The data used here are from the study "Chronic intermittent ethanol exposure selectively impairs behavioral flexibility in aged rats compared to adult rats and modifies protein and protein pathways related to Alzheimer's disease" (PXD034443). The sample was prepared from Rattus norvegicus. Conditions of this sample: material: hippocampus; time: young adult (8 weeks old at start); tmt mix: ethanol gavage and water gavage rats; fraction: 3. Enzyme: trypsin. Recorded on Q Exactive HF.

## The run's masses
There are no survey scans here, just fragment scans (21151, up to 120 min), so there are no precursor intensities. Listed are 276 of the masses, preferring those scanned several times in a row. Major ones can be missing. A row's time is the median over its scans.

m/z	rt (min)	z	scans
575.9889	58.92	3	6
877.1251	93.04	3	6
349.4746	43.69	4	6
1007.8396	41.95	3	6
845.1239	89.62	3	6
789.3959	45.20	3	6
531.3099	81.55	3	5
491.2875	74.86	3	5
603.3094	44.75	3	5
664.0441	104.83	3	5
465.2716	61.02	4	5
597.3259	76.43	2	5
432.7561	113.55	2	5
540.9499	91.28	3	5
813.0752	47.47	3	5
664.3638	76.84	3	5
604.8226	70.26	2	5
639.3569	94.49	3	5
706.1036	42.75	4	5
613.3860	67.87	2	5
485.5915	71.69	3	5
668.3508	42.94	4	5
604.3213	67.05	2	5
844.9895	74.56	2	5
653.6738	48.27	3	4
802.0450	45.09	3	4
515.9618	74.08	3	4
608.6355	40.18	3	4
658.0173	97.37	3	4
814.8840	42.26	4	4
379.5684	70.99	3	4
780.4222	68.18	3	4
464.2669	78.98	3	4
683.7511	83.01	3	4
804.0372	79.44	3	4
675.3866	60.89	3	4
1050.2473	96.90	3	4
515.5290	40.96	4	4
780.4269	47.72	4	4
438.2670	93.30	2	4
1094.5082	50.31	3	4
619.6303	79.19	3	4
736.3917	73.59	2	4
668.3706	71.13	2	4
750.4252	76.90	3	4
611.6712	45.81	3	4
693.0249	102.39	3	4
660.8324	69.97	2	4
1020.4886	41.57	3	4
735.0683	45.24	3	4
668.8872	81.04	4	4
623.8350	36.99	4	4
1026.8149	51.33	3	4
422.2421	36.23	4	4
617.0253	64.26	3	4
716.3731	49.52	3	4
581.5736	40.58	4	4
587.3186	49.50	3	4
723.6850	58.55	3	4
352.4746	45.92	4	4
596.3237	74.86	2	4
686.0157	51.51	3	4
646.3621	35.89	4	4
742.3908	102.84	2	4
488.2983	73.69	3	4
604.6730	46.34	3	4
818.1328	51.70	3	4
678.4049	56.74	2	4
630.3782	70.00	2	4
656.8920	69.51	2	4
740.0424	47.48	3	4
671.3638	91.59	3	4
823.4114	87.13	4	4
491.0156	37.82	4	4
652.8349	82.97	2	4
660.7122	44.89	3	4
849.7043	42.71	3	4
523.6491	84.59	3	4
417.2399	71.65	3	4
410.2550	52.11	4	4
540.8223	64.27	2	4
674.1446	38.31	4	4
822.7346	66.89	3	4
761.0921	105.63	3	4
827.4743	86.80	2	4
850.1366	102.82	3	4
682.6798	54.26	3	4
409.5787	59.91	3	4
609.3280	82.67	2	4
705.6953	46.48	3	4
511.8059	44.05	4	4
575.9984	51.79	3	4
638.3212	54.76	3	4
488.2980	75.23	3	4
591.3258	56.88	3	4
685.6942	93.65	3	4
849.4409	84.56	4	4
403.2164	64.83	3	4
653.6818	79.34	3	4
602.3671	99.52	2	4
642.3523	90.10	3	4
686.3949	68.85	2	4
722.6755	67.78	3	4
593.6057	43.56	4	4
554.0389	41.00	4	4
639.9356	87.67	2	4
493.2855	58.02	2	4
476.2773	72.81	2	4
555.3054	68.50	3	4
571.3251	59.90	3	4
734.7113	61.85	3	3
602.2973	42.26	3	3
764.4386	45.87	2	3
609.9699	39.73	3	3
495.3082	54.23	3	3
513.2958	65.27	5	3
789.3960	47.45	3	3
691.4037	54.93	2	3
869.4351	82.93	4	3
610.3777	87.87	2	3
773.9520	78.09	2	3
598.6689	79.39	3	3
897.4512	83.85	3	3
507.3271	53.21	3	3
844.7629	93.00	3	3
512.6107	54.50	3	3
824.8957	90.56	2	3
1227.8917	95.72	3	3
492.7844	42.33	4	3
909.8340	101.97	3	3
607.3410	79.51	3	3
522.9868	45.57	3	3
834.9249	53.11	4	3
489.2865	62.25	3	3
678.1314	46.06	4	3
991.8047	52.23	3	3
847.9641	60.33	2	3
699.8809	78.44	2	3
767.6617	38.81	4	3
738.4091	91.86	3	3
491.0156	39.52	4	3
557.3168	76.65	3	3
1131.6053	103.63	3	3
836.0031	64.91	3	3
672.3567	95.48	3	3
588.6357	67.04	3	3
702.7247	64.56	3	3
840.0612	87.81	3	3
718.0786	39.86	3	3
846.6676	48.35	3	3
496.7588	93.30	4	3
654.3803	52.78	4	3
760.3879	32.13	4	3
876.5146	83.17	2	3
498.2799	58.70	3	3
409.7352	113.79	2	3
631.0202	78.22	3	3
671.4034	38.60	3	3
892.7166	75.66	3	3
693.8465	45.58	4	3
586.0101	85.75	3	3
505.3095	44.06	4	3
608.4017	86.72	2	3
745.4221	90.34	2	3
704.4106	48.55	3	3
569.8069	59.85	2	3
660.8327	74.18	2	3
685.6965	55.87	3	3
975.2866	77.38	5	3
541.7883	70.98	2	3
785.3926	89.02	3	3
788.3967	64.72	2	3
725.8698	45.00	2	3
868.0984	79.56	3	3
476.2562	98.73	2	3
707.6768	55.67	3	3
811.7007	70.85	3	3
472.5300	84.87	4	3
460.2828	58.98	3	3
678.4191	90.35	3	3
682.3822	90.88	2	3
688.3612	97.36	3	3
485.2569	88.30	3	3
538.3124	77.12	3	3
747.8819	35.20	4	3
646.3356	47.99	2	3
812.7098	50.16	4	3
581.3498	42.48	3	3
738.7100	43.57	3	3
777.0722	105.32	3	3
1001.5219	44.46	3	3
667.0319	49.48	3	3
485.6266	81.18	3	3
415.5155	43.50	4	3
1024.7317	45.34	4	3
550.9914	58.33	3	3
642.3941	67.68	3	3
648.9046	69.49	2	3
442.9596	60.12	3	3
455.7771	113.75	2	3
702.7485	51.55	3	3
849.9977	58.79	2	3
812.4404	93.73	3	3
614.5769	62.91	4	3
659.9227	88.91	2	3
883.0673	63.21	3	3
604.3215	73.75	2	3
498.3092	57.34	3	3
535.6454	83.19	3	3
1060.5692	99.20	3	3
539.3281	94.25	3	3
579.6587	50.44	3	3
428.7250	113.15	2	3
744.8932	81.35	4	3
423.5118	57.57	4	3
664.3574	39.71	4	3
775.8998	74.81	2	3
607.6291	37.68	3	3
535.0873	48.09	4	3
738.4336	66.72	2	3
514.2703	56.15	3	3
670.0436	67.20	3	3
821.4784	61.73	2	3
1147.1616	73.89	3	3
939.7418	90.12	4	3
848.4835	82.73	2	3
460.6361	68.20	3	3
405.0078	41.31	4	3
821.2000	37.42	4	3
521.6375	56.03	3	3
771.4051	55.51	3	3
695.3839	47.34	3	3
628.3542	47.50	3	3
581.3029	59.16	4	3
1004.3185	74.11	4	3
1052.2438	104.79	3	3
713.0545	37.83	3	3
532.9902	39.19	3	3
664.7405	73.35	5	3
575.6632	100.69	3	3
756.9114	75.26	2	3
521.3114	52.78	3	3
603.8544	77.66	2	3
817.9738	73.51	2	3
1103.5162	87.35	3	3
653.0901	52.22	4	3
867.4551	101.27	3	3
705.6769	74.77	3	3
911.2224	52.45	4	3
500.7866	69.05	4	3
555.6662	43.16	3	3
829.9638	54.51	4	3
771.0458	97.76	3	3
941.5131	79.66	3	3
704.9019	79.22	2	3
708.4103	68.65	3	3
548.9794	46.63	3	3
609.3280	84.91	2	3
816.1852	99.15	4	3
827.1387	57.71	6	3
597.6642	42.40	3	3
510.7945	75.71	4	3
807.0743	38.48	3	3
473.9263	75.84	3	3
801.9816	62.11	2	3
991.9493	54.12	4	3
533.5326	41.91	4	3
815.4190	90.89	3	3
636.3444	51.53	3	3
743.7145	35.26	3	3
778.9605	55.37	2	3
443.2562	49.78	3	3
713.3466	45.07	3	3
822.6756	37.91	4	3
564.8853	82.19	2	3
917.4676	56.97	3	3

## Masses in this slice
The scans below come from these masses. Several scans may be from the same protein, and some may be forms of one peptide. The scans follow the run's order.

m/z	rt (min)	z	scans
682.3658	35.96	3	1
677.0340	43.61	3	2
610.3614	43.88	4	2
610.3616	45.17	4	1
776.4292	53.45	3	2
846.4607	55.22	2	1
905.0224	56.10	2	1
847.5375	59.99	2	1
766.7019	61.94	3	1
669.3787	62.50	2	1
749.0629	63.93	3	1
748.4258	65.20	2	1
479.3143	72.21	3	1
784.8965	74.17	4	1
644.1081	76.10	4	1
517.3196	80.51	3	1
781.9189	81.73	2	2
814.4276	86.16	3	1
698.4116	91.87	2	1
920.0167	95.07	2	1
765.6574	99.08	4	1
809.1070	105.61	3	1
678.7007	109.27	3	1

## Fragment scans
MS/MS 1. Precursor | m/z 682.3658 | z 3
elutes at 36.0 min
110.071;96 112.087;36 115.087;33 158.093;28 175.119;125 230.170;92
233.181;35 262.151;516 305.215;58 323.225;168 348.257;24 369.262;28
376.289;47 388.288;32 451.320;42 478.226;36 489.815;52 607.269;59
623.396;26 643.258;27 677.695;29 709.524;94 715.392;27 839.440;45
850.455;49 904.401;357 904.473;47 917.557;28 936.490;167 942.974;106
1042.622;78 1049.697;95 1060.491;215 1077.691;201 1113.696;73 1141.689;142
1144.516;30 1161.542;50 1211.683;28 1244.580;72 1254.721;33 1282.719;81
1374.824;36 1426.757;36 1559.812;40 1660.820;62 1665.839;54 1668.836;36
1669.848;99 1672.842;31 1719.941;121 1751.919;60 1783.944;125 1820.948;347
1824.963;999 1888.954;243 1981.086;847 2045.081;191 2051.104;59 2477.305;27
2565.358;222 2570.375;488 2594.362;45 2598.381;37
Ranking:
* (tmtpro)-K(tmtpro)M(ox)TGVPAEETDSR - 0.99
Source protein: Oxidation resistance protein 1 (Oxr1, Q4V8B0)
Peak assignments:
- 175.119: y(1)
- 262.151: y(2)
- 478.226: y(4)
- 607.269: y(5)
- 904.401: y(8)
- 1060.491: y(10)
- 1161.542: y(11)
- 369.262: b(1)²⁺
- 1042.622: b(4)
- 1141.689: b(5)
- 1783.944: b(11)
- 158.093: y(1)-NH3
- 1144.516: y(11)-NH3
- 1244.580: y(12)-CH4SO
- 1077.691: b(5)-CH4SO
- 1374.824: b(8)-CH4SO
- 1719.941: b(11)-CH4SO
- 709.524: a(1)
- 1113.696: a(5)
- 2045.081: parent
- 643.258: internal PAEETD
- 112.087: imm. R-NH3
- 305.215: tag ion

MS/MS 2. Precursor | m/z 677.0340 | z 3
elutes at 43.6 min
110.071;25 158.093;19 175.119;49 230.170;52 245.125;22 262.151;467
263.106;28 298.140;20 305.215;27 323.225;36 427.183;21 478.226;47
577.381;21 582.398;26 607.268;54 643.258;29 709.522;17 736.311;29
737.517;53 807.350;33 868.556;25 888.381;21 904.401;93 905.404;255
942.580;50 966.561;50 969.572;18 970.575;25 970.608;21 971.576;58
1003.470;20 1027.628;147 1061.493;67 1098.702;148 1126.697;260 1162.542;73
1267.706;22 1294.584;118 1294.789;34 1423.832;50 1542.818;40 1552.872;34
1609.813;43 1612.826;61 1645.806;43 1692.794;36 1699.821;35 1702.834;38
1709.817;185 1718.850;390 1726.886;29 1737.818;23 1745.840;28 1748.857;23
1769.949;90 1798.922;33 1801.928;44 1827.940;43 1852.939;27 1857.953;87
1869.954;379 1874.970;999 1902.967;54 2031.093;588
Relative to scan 1, this peptide measures about 16.00 Da lighter. The peaks in common include that scan's y(1), y(2), y(4), y(5) and y(8).
Ranking:
* (tmtpro)-K(tmtpro)MTGVPAEETDSR - 0.99
Source protein: Oxidation resistance protein 1 (Oxr1, Q4V8B0)
Peak assignments:
- 175.119: y(1)
- 262.151: y(2)
- 478.226: y(4)
- 607.268: y(5)
- 736.311: y(6)
- 807.350: y(7)
- 904.401: y(8)
- 1003.470: y(9)
- 737.517: b(1)
- 868.556: b(2)
- 158.093: y(1)-NH3
- 245.125: y(2)-NH3
- 709.522: a(1)
- 305.215: tag ion

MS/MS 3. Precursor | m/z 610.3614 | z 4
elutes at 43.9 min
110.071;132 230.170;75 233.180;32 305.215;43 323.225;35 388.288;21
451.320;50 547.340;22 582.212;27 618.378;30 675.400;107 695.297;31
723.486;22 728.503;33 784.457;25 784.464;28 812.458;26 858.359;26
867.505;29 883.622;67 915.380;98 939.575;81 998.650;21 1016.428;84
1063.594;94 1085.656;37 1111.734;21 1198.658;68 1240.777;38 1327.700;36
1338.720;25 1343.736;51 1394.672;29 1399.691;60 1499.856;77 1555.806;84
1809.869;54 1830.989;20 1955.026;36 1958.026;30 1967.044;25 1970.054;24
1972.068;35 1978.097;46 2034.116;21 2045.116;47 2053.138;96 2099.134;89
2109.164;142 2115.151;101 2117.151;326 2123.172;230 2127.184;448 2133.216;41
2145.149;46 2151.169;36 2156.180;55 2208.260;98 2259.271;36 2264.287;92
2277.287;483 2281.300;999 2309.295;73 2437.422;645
Ranking:
* (tmtpro)-SK(tmtpro)N(deam)GSDELDK(tmtpro)K(tmtpro) - 0.90
Source protein: Kinectin 1 (Ktn1, A0A8I6A4W2)
Peak assignments:
- 451.320: y(1)
- 883.622: y(2)
- 998.650: y(3)
- 1111.734: y(4)
- 1240.777: y(5)
- 1499.856: y(8)
- 939.575: b(3)
- 1198.658: b(6)
- 1327.700: b(7)
- 1555.806: b(9)
- 305.215: tag ion

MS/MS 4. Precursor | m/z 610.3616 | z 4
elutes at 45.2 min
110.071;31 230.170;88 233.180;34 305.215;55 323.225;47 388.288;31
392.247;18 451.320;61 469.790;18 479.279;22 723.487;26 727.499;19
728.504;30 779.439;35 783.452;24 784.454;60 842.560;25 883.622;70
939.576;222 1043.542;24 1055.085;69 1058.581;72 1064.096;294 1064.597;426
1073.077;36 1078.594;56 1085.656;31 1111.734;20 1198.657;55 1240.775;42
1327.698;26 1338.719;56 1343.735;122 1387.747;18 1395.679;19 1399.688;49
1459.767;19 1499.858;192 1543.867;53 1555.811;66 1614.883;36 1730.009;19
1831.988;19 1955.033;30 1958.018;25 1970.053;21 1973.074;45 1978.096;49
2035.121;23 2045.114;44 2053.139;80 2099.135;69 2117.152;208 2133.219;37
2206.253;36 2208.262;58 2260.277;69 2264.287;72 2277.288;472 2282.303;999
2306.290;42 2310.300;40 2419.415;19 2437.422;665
The same precursor as scan 3. Shared peaks include that scan's b(6), b(7), b(9), y(1), y(2), y(4), y(5) and y(8).
Ranking:
* (tmtpro)-SK(tmtpro)N(deam)GSDELDK(tmtpro)K(tmtpro) - 0.90
Source protein: Kinectin 1 (Ktn1, A0A8I6A4W2)
Peak assignments:
- 451.320: y(1)
- 883.622: y(2)
- 1111.734: y(4)
- 1240.775: y(5)
- 1499.858: y(8)
- 1614.883: y(9)
- 392.247: b(1)
- 939.576: b(3)
- 1198.657: b(6)
- 1327.698: b(7)
- 1555.811: b(9)
- 305.215: tag ion

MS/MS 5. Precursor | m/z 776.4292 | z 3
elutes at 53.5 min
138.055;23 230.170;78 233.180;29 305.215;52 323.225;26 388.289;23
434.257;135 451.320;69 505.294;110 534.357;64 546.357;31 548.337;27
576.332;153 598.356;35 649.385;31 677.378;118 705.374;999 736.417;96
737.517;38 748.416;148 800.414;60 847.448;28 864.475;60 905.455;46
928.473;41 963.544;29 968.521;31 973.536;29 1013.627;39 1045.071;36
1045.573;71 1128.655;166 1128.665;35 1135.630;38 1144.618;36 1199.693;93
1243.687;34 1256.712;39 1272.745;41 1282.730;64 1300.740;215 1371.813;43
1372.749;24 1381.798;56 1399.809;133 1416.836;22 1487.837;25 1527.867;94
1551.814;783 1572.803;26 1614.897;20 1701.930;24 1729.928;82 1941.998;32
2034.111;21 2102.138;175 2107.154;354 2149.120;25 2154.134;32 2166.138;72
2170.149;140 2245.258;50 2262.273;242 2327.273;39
Ranking:
* (tmtpro)-K(tmtpro)FEDATVQSDM(ox)K(tmtpro) - 0.99
Source protein: Heat shock-related 70 kDa protein 2 (Hspa2, P14659)
Peak assignments:
- 451.320: y(1)
- 598.356: y(2)
- 800.414: y(4)
- 928.473: y(5)
- 737.517: b(1)
- 1013.627: b(3)
- 1128.655: b(4)
- 1199.693: b(5)
- 1300.740: b(6)
- 1399.809: b(7)
- 1527.867: b(8)
- 1614.897: b(9)
- 1729.928: b(10)
- 534.357: y(2)-CH4SO
- 649.385: y(3)-CH4SO
- 736.417: y(4)-CH4SO
- 864.475: y(5)-CH4SO
- 963.544: y(6)-CH4SO
- 1135.630: y(8)-CH4SO
- 1282.730: b(6)-H2O
- 1381.798: b(7)-H2O
- 1272.745: a(6)
- 1371.813: a(7)
- 1701.930: a(10)
- 2327.273: parent
- 305.215: tag ion

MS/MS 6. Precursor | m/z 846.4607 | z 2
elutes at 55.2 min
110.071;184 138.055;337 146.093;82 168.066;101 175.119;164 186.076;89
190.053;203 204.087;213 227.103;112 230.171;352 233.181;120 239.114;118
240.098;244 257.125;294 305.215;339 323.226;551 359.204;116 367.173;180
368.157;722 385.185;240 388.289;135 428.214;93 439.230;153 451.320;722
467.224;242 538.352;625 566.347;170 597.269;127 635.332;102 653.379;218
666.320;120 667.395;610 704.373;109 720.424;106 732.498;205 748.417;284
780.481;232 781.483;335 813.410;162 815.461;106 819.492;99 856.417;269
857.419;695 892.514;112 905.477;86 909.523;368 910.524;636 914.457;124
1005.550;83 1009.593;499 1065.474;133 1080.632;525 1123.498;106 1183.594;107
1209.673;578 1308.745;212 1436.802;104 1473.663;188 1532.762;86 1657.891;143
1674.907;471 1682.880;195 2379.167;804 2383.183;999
Ranking:
* QQQVEAVELESK(tmtpro) - 0.99
Source protein: Kinectin 1 (Ktn1, A0A8I6A4W2)
Peak assignments:
- 451.320: y(1)
- 538.352: y(2)
- 667.395: y(3)
- 780.481: y(4)
- 909.523: y(5)
- 257.125: b(2)
- 385.185: b(3)
- 239.114: b(2)-H2O
- 240.098: b(2)-NH3
- 367.173: b(3)-H2O
- 368.157: b(3)-NH3
- 467.224: b(4)-NH3
- 666.320: b(6)-H2O
- 428.214: internal QVEA
- 305.215: tag ion

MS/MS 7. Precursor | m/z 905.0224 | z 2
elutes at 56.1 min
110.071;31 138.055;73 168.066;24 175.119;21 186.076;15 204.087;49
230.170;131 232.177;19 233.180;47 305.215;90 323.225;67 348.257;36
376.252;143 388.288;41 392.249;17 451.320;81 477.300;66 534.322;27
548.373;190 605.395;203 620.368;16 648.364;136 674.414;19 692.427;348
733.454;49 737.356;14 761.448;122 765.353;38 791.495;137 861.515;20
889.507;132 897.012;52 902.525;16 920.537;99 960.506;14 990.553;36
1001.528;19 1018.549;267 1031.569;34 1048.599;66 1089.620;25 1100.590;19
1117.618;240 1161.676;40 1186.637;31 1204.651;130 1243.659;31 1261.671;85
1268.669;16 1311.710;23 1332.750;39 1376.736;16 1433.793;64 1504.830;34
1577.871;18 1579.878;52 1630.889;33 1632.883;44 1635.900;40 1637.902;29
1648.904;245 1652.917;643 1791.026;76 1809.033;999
Ranking:
* (tmtpro)-ATGNLQEVSGPK(tmtpro) - 0.99
Source protein: Oxidation resistance protein 1 (Oxr1, Q4V8B0)
Peak assignments:
- 451.320: y(1)
- 548.373: y(2)
- 605.395: y(3)
- 692.427: y(4)
- 791.495: y(5)
- 920.537: y(6)
- 1048.599: y(7)
- 1161.676: y(8)
- 1332.750: y(10)
- 1433.793: y(11)
- 376.252: b(1)
- 477.300: b(2)
- 534.322: b(3)
- 648.364: b(4)
- 761.448: b(5)
- 889.507: b(6)
- 1018.549: b(7)
- 1117.618: b(8)
- 1204.651: b(9)
- 1261.671: b(10)
- 674.414: y(4)-H2O
- 902.525: y(6)-H2O
- 1031.569: y(7)-NH3
- 1001.528: b(7)-NH3
- 1100.590: b(8)-NH3
- 1186.637: b(9)-H2O
- 1243.659: b(10)-H2O
- 348.257: a(1)
- 620.368: a(4)
- 733.454: a(5)
- 861.515: a(6)
- 990.553: a(7)
- 1089.620: a(8)
- 1809.033: parent
- 305.215: tag ion

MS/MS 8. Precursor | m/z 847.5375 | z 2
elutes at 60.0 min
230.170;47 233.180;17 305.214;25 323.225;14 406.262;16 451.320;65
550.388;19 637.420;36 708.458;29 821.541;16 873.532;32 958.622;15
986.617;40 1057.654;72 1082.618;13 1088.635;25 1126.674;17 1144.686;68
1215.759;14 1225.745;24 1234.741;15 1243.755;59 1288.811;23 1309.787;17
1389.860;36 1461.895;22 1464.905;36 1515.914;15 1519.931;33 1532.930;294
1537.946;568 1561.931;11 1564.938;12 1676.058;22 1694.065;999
Ranking: unknown

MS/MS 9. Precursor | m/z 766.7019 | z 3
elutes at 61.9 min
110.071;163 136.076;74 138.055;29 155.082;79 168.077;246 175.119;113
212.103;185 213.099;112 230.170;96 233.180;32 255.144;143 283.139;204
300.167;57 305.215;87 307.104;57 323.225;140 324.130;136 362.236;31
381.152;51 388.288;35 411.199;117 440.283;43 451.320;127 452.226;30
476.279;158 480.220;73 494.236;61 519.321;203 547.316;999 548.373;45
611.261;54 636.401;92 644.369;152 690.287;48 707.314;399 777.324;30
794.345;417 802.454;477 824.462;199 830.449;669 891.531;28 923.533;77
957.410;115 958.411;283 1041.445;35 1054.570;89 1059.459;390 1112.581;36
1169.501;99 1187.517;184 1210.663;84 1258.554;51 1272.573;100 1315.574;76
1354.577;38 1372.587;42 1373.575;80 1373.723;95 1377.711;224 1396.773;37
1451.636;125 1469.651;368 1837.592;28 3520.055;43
Ranking:
* (tmtpro)-GGGAPWPGGAQTYSPSSTC(cam)R - 0.99
Source protein: MTSS I-BAR domain containing 2 (Mtss2, D4A3S6)
Peak assignments:
- 175.119: y(1)
- 168.077: y(2)²⁺
- 707.314: y(6)
- 794.345: y(7)
- 957.410: y(8)
- 362.236: b(1)
- 476.279: b(3)
- 547.316: b(4)
- 644.369: b(5)
- 830.449: b(6)
- 1112.581: b(10)
- 690.287: y(6)-NH3
- 777.324: y(7)-NH3
- 1354.577: y(13)-NH3
- 519.321: a(4)
- 802.454: a(6)
- 155.082: internal PG
- 212.103: internal PGG
- 283.139: internal GGAP
- 411.199: internal PGGAQ
- 136.076: imm. Y
- 305.215: tag ion

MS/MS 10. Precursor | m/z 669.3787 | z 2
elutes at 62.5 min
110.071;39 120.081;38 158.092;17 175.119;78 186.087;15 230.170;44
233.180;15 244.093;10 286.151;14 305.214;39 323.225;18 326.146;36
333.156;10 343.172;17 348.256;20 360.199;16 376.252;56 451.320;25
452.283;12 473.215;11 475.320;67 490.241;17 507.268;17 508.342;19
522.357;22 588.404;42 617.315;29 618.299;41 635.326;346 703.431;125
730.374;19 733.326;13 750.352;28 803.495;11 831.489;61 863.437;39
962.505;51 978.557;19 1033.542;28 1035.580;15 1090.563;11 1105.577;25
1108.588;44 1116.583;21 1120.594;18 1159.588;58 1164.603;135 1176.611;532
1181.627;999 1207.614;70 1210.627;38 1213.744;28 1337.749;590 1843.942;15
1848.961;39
Ranking:
* (tmtpro)-AVIDQFGQR - 0.99
Source protein: Rab proteins geranylgeranyltransferase component A 1 (Chm, P37727)
Peak assignments:
- 175.119: y(1)
- 360.199: y(3)
- 507.268: y(4)
- 635.326: y(5)
- 750.352: y(6)
- 863.437: y(7)
- 962.505: y(8)
- 376.252: b(1)
- 475.320: b(2)
- 588.404: b(3)
- 703.431: b(4)
- 831.489: b(5)
- 978.557: b(6)
- 1035.580: b(7)
- 158.092: y(1)-NH3
- 286.151: y(2)-NH3
- 343.172: y(3)-NH3
- 490.241: y(4)-NH3
- 618.299: y(5)-NH3
- 733.326: y(6)-NH3
- 348.256: a(1)
- 803.495: a(5)
- 1337.749: parent
- 333.156: internal QFG
- 120.081: imm. F
- 305.214: tag ion

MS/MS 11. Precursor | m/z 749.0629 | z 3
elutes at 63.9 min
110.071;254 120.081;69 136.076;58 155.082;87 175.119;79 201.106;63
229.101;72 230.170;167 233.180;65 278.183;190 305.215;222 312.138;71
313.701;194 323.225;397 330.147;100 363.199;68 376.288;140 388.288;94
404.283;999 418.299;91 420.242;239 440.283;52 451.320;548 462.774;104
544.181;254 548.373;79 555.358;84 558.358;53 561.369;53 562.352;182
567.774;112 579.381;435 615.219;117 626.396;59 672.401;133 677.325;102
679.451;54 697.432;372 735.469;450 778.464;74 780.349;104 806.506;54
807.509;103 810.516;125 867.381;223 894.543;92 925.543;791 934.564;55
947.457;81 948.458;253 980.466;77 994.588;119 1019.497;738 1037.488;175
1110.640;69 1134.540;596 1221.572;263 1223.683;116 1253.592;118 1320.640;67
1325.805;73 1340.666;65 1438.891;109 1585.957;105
Ranking:
* (tmtpro)-LHAALDVSPGLSSQSDTSR - 0.99
Source protein: Coiled-coil domain-containing protein 141 (Ccdc141, D3ZEY0)
Peak assignments:
- 175.119: y(1)
- 363.199: y(3)
- 780.349: y(7)
- 867.381: y(8)
- 980.466: y(9)
- 1037.488: y(10)
- 1134.540: y(11)
- 567.774: y(11)²⁺
- 1221.572: y(12)
- 1320.640: y(13)
- 418.299: b(1)
- 555.358: b(2)
- 278.183: b(2)²⁺
- 626.396: b(3)
- 313.701: b(3)²⁺
- 697.432: b(4)
- 810.516: b(5)
- 925.543: b(6)
- 110.071: imm. H
- 305.215: tag ion

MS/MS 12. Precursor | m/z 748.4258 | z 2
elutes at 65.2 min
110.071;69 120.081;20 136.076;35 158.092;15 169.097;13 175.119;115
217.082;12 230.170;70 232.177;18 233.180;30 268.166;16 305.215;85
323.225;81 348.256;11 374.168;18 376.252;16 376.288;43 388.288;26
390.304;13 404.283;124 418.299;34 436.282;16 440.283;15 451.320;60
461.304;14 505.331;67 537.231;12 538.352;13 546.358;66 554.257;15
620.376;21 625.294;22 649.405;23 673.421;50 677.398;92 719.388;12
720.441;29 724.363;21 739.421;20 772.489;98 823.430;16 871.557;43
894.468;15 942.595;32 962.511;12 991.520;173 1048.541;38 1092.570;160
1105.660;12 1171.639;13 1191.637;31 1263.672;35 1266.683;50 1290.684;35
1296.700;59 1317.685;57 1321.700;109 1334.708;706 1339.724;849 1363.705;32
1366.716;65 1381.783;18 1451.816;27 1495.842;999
Ranking:
* (tmtpro)-VTPAVVAYSER - 0.99
Source protein: Heat shock 70 kDa protein 14 (Hspa14, Q6AYB4)
Peak assignments:
- 175.119: y(1)
- 554.257: y(4)
- 625.294: y(5)
- 724.363: y(6)
- 823.430: y(7)
- 894.468: y(8)
- 991.520: y(9)
- 1092.570: y(10)
- 404.283: b(1)
- 505.331: b(2)
- 673.421: b(4)
- 772.489: b(5)
- 871.557: b(6)
- 942.595: b(7)
- 1105.660: b(8)
- 158.092: y(1)-NH3
- 374.168: y(3)-NH3
- 537.231: y(4)-NH3
- 376.288: a(1)
- 739.421: parent-H2O²⁺
- 1495.842: parent
- 268.166: internal PAV
- 136.076: imm. Y
- 305.215: tag ion

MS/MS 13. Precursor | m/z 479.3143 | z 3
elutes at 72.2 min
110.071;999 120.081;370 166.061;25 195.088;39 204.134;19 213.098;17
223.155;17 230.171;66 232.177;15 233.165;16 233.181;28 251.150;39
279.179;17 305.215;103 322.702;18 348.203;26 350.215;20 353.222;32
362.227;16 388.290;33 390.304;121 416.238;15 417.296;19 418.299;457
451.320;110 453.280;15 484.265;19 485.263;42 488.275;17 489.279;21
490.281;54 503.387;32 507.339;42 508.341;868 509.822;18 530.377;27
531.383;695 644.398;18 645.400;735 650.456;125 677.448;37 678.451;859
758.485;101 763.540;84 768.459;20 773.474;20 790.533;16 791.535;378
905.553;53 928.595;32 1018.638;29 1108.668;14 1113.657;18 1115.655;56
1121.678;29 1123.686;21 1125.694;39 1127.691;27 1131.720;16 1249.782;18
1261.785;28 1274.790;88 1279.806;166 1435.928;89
Ranking:
* (tmtpro)-IIFLHGK(tmtpro) - 0.90
* (tmtpro)-LLFLHGK(tmtpro) - 0.10
Leucine and isoleucine cannot be told apart here.
Source protein: m7GpppX diphosphatase (Dcps, A0A8J8XPQ6)
Peak assignments, assuming the first:
- 451.320: y(1)
- 508.341: y(2)
- 645.400: y(3)
- 758.485: y(4)
- 905.553: y(5)
- 453.280: y(5)²⁺
- 1018.638: y(6)
- 509.822: y(6)²⁺
- 418.299: b(1)
- 531.383: b(2)
- 678.451: b(3)
- 791.535: b(4)
- 928.595: b(5)
- 390.304: a(1)
- 503.387: a(2)
- 650.456: a(3)
- 763.540: a(4)
- 1435.928: parent
- 195.088: internal HG
- 223.155: internal LH-CO
- 251.150: internal LH
- 110.071: imm. H
- 120.081: imm. F
- 305.215: tag ion

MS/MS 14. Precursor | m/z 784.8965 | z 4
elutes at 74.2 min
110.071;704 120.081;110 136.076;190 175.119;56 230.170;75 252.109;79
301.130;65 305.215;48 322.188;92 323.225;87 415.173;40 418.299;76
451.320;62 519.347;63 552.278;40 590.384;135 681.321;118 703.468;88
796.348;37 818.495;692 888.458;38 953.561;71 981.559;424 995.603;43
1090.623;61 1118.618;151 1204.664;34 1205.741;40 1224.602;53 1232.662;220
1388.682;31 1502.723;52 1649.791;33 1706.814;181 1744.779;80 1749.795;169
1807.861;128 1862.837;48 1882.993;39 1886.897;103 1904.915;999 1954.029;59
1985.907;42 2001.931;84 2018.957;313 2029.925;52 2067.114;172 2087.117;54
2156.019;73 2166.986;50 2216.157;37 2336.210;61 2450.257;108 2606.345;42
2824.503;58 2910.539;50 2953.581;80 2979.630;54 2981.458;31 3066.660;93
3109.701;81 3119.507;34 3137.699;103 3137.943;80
Ranking:
* (tmtpro)-LTALDYHNPTGFNC(cam)K(tmtpro)DETEFR - 0.99
Source protein: a variant or close relative of RNA transcription, translation and transport factor protein (Rtraf, Q6QI16)
Peak assignments:
- 175.119: y(1)
- 322.188: y(2)
- 552.278: y(4)
- 681.321: y(5)
- 796.348: y(6)
- 1388.682: y(8)
- 1502.723: y(9)
- 1649.791: y(10)
- 1706.814: y(11)
- 1807.861: y(12)
- 1904.915: y(13)
- 2018.957: y(14)
- 2156.019: y(15)
- 418.299: b(1)
- 519.347: b(2)
- 590.384: b(3)
- 703.468: b(4)
- 818.495: b(5)
- 981.559: b(6)
- 1118.618: b(7)
- 1232.662: b(8)
- 1886.897: y(13)-H2O
- 2001.931: y(14)-NH3
- 953.561: a(6)
- 1090.623: a(7)
- 1204.664: a(8)
- 252.109: internal HN
- 301.130: internal YH
- 415.173: internal YHN
- 110.071: imm. H
- 120.081: imm. F
- 136.076: imm. Y
- 305.215: tag ion

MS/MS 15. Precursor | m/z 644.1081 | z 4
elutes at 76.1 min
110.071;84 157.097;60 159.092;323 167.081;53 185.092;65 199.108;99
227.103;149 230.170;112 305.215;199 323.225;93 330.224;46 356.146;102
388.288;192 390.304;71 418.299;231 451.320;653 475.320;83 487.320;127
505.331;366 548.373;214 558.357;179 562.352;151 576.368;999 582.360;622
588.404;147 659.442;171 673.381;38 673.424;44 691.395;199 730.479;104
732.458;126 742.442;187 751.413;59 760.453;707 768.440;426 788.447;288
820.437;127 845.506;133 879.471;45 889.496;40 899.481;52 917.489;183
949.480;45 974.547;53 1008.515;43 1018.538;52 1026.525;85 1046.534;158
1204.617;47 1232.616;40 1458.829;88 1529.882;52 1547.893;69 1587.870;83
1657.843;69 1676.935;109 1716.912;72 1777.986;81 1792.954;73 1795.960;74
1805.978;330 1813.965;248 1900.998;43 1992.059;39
Ranking:
* (tmtpro)-ISAPSPEEK(tmtpro)EEWMK(tmtpro) - 0.99
Source protein: Cytohesin-3 (Cyth3, P97696)
Peak assignments:
- 451.320: y(1)
- 582.360: y(2)
- 768.440: y(3)
- 1026.525: y(5)
- 1458.829: y(6)
- 1587.870: y(7)
- 1716.912: y(8)
- 1813.965: y(9)
- 1900.998: y(10)
- 418.299: b(1)
- 505.331: b(2)
- 576.368: b(3)
- 673.424: b(4)
- 760.453: b(5)
- 1547.893: b(9)
- 1676.935: b(10)
- 1805.978: b(11)
- 1992.059: b(12)
- 751.413: y(3)-NH3
- 879.471: y(4)-H2O
- 1008.515: y(5)-H2O
- 1795.960: y(9)-H2O
- 487.320: b(2)-H2O
- 558.357: b(3)-H2O
- 742.442: b(5)-H2O
- 1529.882: b(9)-H2O
- 390.304: a(1)
- 548.373: a(3)
- 732.458: a(5)
- 1777.986: a(11)
- 157.097: internal PS-CO
- 167.081: internal PS-H2O
- 185.092: internal PS
- 199.108: internal PE-CO
- 227.103: internal PE
- 356.146: internal PEE
- 562.352: internal EK(tmtpro)
- 673.381: internal EEK(tmtpro)-H2O
- 691.395: internal EEK(tmtpro)
- 788.447: internal PEEK(tmtpro)
- 820.437: internal EEK(tmtpro)E
- 917.489: internal PEEK(tmtpro)E
- 1046.534: internal PEEK(tmtpro)EE
- 159.092: imm. W
- 305.215: tag ion

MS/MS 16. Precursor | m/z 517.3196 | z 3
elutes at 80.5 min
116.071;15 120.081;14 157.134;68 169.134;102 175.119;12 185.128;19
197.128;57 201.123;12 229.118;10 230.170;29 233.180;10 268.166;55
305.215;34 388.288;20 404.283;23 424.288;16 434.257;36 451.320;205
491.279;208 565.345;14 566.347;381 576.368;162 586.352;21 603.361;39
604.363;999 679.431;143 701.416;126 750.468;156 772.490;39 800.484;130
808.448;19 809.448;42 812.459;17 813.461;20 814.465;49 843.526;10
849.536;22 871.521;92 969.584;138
Ranking:
* (tmtpro)-EGLPVALDK(tmtpro) - 0.99
Source protein: RNA transcription, translation and transport factor protein (Rtraf, Q6QI16)
Peak assignments:
- 451.320: y(1)
- 566.347: y(2)
- 679.431: y(3)
- 750.468: y(4)
- 849.536: y(5)
- 434.257: b(1)
- 491.279: b(2)
- 604.363: b(3)
- 701.416: b(4)
- 800.484: b(5)
- 871.521: b(6)
- 586.352: b(3)-H2O
- 576.368: a(3)
- 772.490: a(5)
- 843.526: a(6)
- 157.134: internal AL-CO
- 169.134: internal PV-CO
- 185.128: internal AL
- 197.128: internal PV
- 201.123: internal LD-CO
- 229.118: internal LD
- 268.166: internal GLP
- 305.215: tag ion

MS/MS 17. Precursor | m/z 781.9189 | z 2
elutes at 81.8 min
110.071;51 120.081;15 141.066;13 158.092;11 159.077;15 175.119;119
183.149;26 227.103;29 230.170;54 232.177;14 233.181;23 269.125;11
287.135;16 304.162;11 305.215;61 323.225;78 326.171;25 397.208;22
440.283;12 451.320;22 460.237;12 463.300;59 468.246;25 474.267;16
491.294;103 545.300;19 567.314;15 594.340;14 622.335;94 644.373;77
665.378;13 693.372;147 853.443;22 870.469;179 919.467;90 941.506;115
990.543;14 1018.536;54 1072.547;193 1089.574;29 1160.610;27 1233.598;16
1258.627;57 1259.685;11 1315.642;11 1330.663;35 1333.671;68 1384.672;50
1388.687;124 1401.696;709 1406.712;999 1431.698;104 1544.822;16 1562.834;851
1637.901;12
Ranking:
* (tmtpro)-WMAPEVAAVER - 0.99
Source protein: Mitogen-activated protein kinase kinase kinase kinase 3 (Map4k3, Q924I2)
Peak assignments:
- 175.119: y(1)
- 304.162: y(2)
- 474.267: y(4)
- 545.300: y(5)
- 644.373: y(6)
- 870.469: y(8)
- 941.506: y(9)
- 1072.547: y(10)
- 491.294: b(1)
- 622.335: b(2)
- 693.372: b(3)
- 919.467: b(5)
- 1018.536: b(6)
- 1089.574: b(7)
- 1160.610: b(8)
- 1259.685: b(9)
- 158.092: y(1)-NH3
- 287.135: y(2)-NH3
- 853.443: y(8)-NH3
- 463.300: a(1)
- 594.340: a(2)
- 665.378: a(3)
- 990.543: a(6)
- 1562.834: parent
- 326.171: internal PEV
- 397.208: internal APEV
- 468.246: internal PEVAA
- 567.314: internal PEVAAV
- 305.215: tag ion

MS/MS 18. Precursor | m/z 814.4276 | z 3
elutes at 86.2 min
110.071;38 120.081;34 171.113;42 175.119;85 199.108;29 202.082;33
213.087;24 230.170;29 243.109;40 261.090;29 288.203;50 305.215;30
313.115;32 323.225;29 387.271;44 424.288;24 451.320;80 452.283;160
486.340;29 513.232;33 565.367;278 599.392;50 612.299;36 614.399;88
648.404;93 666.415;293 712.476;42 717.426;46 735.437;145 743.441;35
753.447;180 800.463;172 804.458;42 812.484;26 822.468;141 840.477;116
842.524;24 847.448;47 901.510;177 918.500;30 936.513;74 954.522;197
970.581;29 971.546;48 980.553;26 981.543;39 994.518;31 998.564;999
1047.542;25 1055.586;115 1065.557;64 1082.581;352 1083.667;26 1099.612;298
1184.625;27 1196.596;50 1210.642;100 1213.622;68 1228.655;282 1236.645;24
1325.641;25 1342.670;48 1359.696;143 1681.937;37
Ranking:
* (tmtpro)-FITSSNQMETPTGEQVVLR - 0.99
Source protein: FAD-dependent oxidoreductase domain-containing protein 1 (Foxred1, A6JYJ8)
Peak assignments:
- 175.119: y(1)
- 288.203: y(2)
- 387.271: y(3)
- 486.340: y(4)
- 614.399: y(5)
- 743.441: y(6)
- 800.463: y(7)
- 901.510: y(8)
- 998.564: y(9)
- 1099.612: y(10)
- 1228.655: y(11)
- 1359.696: y(12)
- 452.283: b(1)
- 565.367: b(2)
- 666.415: b(3)
- 753.447: b(4)
- 840.477: b(5)
- 954.522: b(6)
- 1082.581: b(7)
- 1213.622: b(8)
- 1342.670: b(9)
- 980.553: y(9)-H2O
- 981.543: y(9)-NH3
- 1210.642: y(11)-H2O
- 648.404: b(3)-H2O
- 735.437: b(4)-H2O
- 822.468: b(5)-H2O
- 936.513: b(6)-H2O
- 1065.557: b(7)-NH3
- 1196.596: b(8)-NH3
- 1325.641: b(9)-NH3
- 424.288: a(1)
- 812.484: a(5)
- 171.113: internal TP-CO
- 199.108: internal TP
- 202.082: internal SN
- 243.109: internal NQ
- 261.090: internal ME
- 513.232: internal PTGEQ
- 612.299: internal PTGEQV
- 120.081: imm. F
- 305.215: tag ion

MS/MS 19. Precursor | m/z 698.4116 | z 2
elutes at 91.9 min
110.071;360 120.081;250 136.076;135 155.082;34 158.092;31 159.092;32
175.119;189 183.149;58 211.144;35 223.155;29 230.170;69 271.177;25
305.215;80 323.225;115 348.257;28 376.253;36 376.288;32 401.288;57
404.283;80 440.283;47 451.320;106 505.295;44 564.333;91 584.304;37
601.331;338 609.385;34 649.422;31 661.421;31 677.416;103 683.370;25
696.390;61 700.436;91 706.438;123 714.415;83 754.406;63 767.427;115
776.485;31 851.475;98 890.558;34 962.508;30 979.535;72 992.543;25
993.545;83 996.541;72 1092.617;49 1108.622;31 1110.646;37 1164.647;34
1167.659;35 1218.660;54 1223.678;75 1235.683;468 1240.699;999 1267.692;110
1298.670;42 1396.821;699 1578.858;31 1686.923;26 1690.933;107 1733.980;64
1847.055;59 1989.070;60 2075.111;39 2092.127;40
Ranking:
* (tmtpro)-VYEAVELLR - 0.90
Source protein: Gem-associated protein 5 (Gemin5, D3ZGD0)
Peak assignments:
- 175.119: y(1)
- 401.288: y(3)
- 700.436: y(6)
- 992.543: y(8)
- 404.283: b(1)
- 696.390: b(3)
- 767.427: b(4)
- 1108.622: b(7)
- 158.092: y(1)-NH3
- 271.177: y(2)-NH3
- 376.288: a(1)
- 136.076: imm. Y
- 305.215: tag ion

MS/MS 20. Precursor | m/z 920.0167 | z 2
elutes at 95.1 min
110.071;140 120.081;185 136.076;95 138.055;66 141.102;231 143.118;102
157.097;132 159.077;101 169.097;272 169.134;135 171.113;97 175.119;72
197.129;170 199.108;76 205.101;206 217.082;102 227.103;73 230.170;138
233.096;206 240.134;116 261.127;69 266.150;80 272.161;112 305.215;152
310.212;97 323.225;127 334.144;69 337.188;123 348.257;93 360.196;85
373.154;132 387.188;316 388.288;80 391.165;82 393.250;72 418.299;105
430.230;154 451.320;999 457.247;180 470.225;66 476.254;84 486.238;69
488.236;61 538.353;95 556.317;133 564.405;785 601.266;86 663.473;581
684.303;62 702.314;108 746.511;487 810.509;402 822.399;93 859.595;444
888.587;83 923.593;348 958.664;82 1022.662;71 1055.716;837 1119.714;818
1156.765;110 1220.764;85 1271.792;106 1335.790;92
Ranking:
* TMTGLDTPVLM(ox)VIK(tmtpro) - 0.99
Source protein: Oxidation resistance protein 1 (Oxr1, Q4V8B0)
Peak assignments:
- 451.320: y(1)
- 564.405: y(2)
- 663.473: y(3)
- 810.509: y(4)
- 923.593: y(5)
- 1022.662: y(6)
- 1119.714: y(7)
- 1220.764: y(8)
- 1335.790: y(9)
- 233.096: b(2)
- 334.144: b(3)
- 391.165: b(4)
- 746.511: y(4)-CH4SO
- 859.595: y(5)-CH4SO
- 958.664: y(6)-CH4SO
- 1055.716: y(7)-CH4SO
- 1156.765: y(8)-CH4SO
- 1271.792: y(9)-CH4SO
- 373.154: b(4)-H2O
- 486.238: b(5)-H2O
- 601.266: b(6)-H2O
- 702.314: b(7)-H2O
- 205.101: a(2)
- 143.118: internal GL-CO
- 159.077: internal TG
- 169.134: internal PV-CO
- 171.113: internal GL
- 197.129: internal PV
- 199.108: internal TP
- 217.082: internal DT
- 261.127: internal LM(ox)
- 272.161: internal TGL
- 310.212: internal PVL
- 360.196: internal VLM(ox)
- 387.188: internal TGLD
- 457.247: internal PVLM(ox)
- 556.317: internal PVLM(ox)V
- 305.215: tag ion

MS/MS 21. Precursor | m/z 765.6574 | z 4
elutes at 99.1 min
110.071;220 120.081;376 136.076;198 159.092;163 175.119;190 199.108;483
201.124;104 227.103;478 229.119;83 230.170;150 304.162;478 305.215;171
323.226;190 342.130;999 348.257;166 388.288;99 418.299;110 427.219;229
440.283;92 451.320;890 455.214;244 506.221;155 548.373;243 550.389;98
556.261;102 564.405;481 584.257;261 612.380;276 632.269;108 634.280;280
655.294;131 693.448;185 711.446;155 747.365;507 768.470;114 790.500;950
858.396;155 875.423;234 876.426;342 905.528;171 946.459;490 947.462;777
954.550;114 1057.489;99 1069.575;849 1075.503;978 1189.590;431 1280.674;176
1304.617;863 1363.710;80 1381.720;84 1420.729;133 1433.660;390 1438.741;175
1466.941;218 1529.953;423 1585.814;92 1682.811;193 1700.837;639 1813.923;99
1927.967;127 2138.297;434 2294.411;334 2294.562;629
Ranking:
* (tmtpro)-IGHVGWDPNTGFDLNNLDPELK(tmtpro) - 0.99
Source protein: Actin nucleation-promoting factor WASL (Wasl, O08816)
Peak assignments:
- 451.320: y(1)
- 564.405: y(2)
- 693.448: y(3)
- 790.500: y(4)
- 905.528: y(5)
- 418.299: b(1)
- 612.380: b(3)
- 711.446: b(4)
- 768.470: b(5)
- 954.550: b(6)
- 1069.575: b(7)
- 1280.674: b(9)
- 1381.720: b(10)
- 1438.741: b(11)
- 1585.814: b(12)
- 1700.837: b(13)
- 1813.923: b(14)
- 1927.967: b(15)
- 1363.710: b(10)-H2O
- 1420.729: b(11)-H2O
- 342.130: internal DPE
- 455.214: internal LDPE
- 632.269: internal PNTGFD
- 110.071: imm. H
- 120.081: imm. F
- 159.092: imm. W
- 305.215: tag ion

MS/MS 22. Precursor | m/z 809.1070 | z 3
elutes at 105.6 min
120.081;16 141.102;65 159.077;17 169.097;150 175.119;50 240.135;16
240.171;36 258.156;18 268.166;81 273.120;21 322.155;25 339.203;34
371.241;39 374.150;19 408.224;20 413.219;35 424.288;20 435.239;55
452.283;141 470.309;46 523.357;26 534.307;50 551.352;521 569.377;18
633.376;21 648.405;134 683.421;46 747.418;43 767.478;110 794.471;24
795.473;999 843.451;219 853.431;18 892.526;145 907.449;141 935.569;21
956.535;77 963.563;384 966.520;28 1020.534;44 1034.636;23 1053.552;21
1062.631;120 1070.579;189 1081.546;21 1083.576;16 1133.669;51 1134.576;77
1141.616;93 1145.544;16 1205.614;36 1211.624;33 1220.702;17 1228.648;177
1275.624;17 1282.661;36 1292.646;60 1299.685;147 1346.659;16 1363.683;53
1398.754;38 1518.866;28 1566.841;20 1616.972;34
Ranking:
* (tmtpro)-FVPFPAVASANIC(cam)NVVLM(ox)R - 0.99
Source protein: Sideroflexin-5 (Sfxn5, Q8CFD0)
Peak assignments:
- 175.119: y(1)
- 322.155: y(2)
- 435.239: y(3)
- 534.307: y(4)
- 633.376: y(5)
- 747.418: y(6)
- 907.449: y(7)
- 1020.534: y(8)
- 1134.576: y(9)
- 1205.614: y(10)
- 1292.646: y(11)
- 1363.683: y(12)
- 452.283: b(1)
- 551.352: b(2)
- 648.405: b(3)
- 795.473: b(4)
- 892.526: b(5)
- 963.563: b(6)
- 1062.631: b(7)
- 1133.669: b(8)
- 1220.702: b(9)
- 1518.866: b(12)
- 258.156: y(2)-CH4SO
- 371.241: y(3)-CH4SO
- 470.309: y(4)-CH4SO
- 569.377: y(5)-CH4SO
- 683.421: y(6)-CH4SO
- 843.451: y(7)-CH4SO
- 956.535: y(8)-CH4SO
- 1070.579: y(9)-CH4SO
- 1141.616: y(10)-CH4SO
- 1228.648: y(11)-CH4SO
- 1275.624: y(11)-NH3
- 1299.685: y(12)-CH4SO
- 1346.659: y(12)-NH3
- 1398.754: y(13)-CH4SO
- 1566.841: y(15)-CH4SO
- 424.288: a(1)
- 523.357: a(2)
- 767.478: a(4)
- 935.569: a(6)
- 1034.636: a(7)
- 141.102: internal PA-CO
- 159.077: internal AS
- 169.097: internal PA
- 268.166: internal PAV
- 273.120: internal SAN
- 339.203: internal PAVA
- 374.150: internal C(cam)NV
- 413.219: internal PFPA
- 120.081: imm. F

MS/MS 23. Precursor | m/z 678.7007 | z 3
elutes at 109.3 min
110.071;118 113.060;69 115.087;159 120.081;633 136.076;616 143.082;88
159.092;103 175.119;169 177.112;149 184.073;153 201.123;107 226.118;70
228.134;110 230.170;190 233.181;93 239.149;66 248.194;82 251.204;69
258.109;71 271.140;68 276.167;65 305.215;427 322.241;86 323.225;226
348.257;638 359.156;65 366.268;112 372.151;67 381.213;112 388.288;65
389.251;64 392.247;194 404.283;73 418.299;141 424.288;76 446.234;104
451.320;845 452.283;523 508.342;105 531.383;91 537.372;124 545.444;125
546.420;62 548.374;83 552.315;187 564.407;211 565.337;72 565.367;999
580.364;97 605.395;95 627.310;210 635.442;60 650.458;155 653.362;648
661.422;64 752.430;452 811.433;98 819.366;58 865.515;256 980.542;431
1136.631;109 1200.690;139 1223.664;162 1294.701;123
Ranking: no peptide assigned

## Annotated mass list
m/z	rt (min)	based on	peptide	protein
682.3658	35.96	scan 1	(tmtpro)-K(tmtpro)M(ox)TGVPAEETDSR	Oxr1
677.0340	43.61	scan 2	(tmtpro)-K(tmtpro)MTGVPAEETDSR	Oxr1
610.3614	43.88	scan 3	(tmtpro)-SK(tmtpro)N(deam)GSDELDK(tmtpro)K(tmtpro)	Ktn1
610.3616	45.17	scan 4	(tmtpro)-SK(tmtpro)N(deam)GSDELDK(tmtpro)K(tmtpro)	Ktn1
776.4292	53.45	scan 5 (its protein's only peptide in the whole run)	(tmtpro)-K(tmtpro)FEDATVQSDM(ox)K(tmtpro)	Hspa2 (rests on one peptide)
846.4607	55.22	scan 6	QQQVEAVELESK(tmtpro)	Ktn1
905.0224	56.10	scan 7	(tmtpro)-ATGNLQEVSGPK(tmtpro)	Oxr1
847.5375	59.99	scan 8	unknown	-
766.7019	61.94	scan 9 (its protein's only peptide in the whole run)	(tmtpro)-GGGAPWPGGAQTYSPSSTC(cam)R	Mtss2 (rests on one peptide)
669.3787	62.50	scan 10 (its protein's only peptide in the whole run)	(tmtpro)-AVIDQFGQR	Chm (rests on one peptide)
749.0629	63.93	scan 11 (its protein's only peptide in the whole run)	(tmtpro)-LHAALDVSPGLSSQSDTSR	Ccdc141 (rests on one peptide)
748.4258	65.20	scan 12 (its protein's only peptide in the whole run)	(tmtpro)-VTPAVVAYSER	Hspa14 (rests on one peptide)
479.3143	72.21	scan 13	(tmtpro)-IIFLHGK(tmtpro)	Dcps
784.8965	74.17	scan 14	(tmtpro)-LTALDYHNPTGFNC(cam)K(tmtpro)DETEFR	a variant or close relative of Rtraf
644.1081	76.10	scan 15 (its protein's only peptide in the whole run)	(tmtpro)-ISAPSPEEK(tmtpro)EEWMK(tmtpro)	Cyth3 (rests on one peptide)
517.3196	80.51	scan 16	(tmtpro)-EGLPVALDK(tmtpro)	Rtraf
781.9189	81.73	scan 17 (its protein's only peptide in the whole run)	(tmtpro)-WMAPEVAAVER	Map4k3 (rests on one peptide)
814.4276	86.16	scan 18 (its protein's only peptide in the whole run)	(tmtpro)-FITSSNQMETPTGEQVVLR	Foxred1 (rests on one peptide)
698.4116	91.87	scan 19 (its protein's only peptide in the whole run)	(tmtpro)-VYEAVELLR	Gemin5 (rests on one peptide)
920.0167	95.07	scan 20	TMTGLDTPVLM(ox)VIK(tmtpro)	Oxr1
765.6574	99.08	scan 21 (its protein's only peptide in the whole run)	(tmtpro)-IGHVGWDPNTGFDLNNLDPELK(tmtpro)	Wasl (rests on one peptide)
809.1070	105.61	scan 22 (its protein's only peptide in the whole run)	(tmtpro)-FVPFPAVASANIC(cam)NVVLM(ox)R	Sfxn5 (rests on one peptide)
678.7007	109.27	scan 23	unknown	-

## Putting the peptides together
- Scans 1, 2, 7 and 20: 3 peptides of Oxidation resistance protein 1 (Oxr1, Q4V8B0). These scans cover residues 296-308, 420-431 and 720-733 of its 839 residues.
- Scans 3, 4 and 6: 2 peptides of Kinectin 1 (Ktn1, A0A8I6A4W2). These scans cover residues 170-180 and 1036-1047 of its 1325 residues.
- Scans 14 and 16: 2 peptides of RNA transcription, translation and transport factor protein (Rtraf, Q6QI16) or of its close relatives.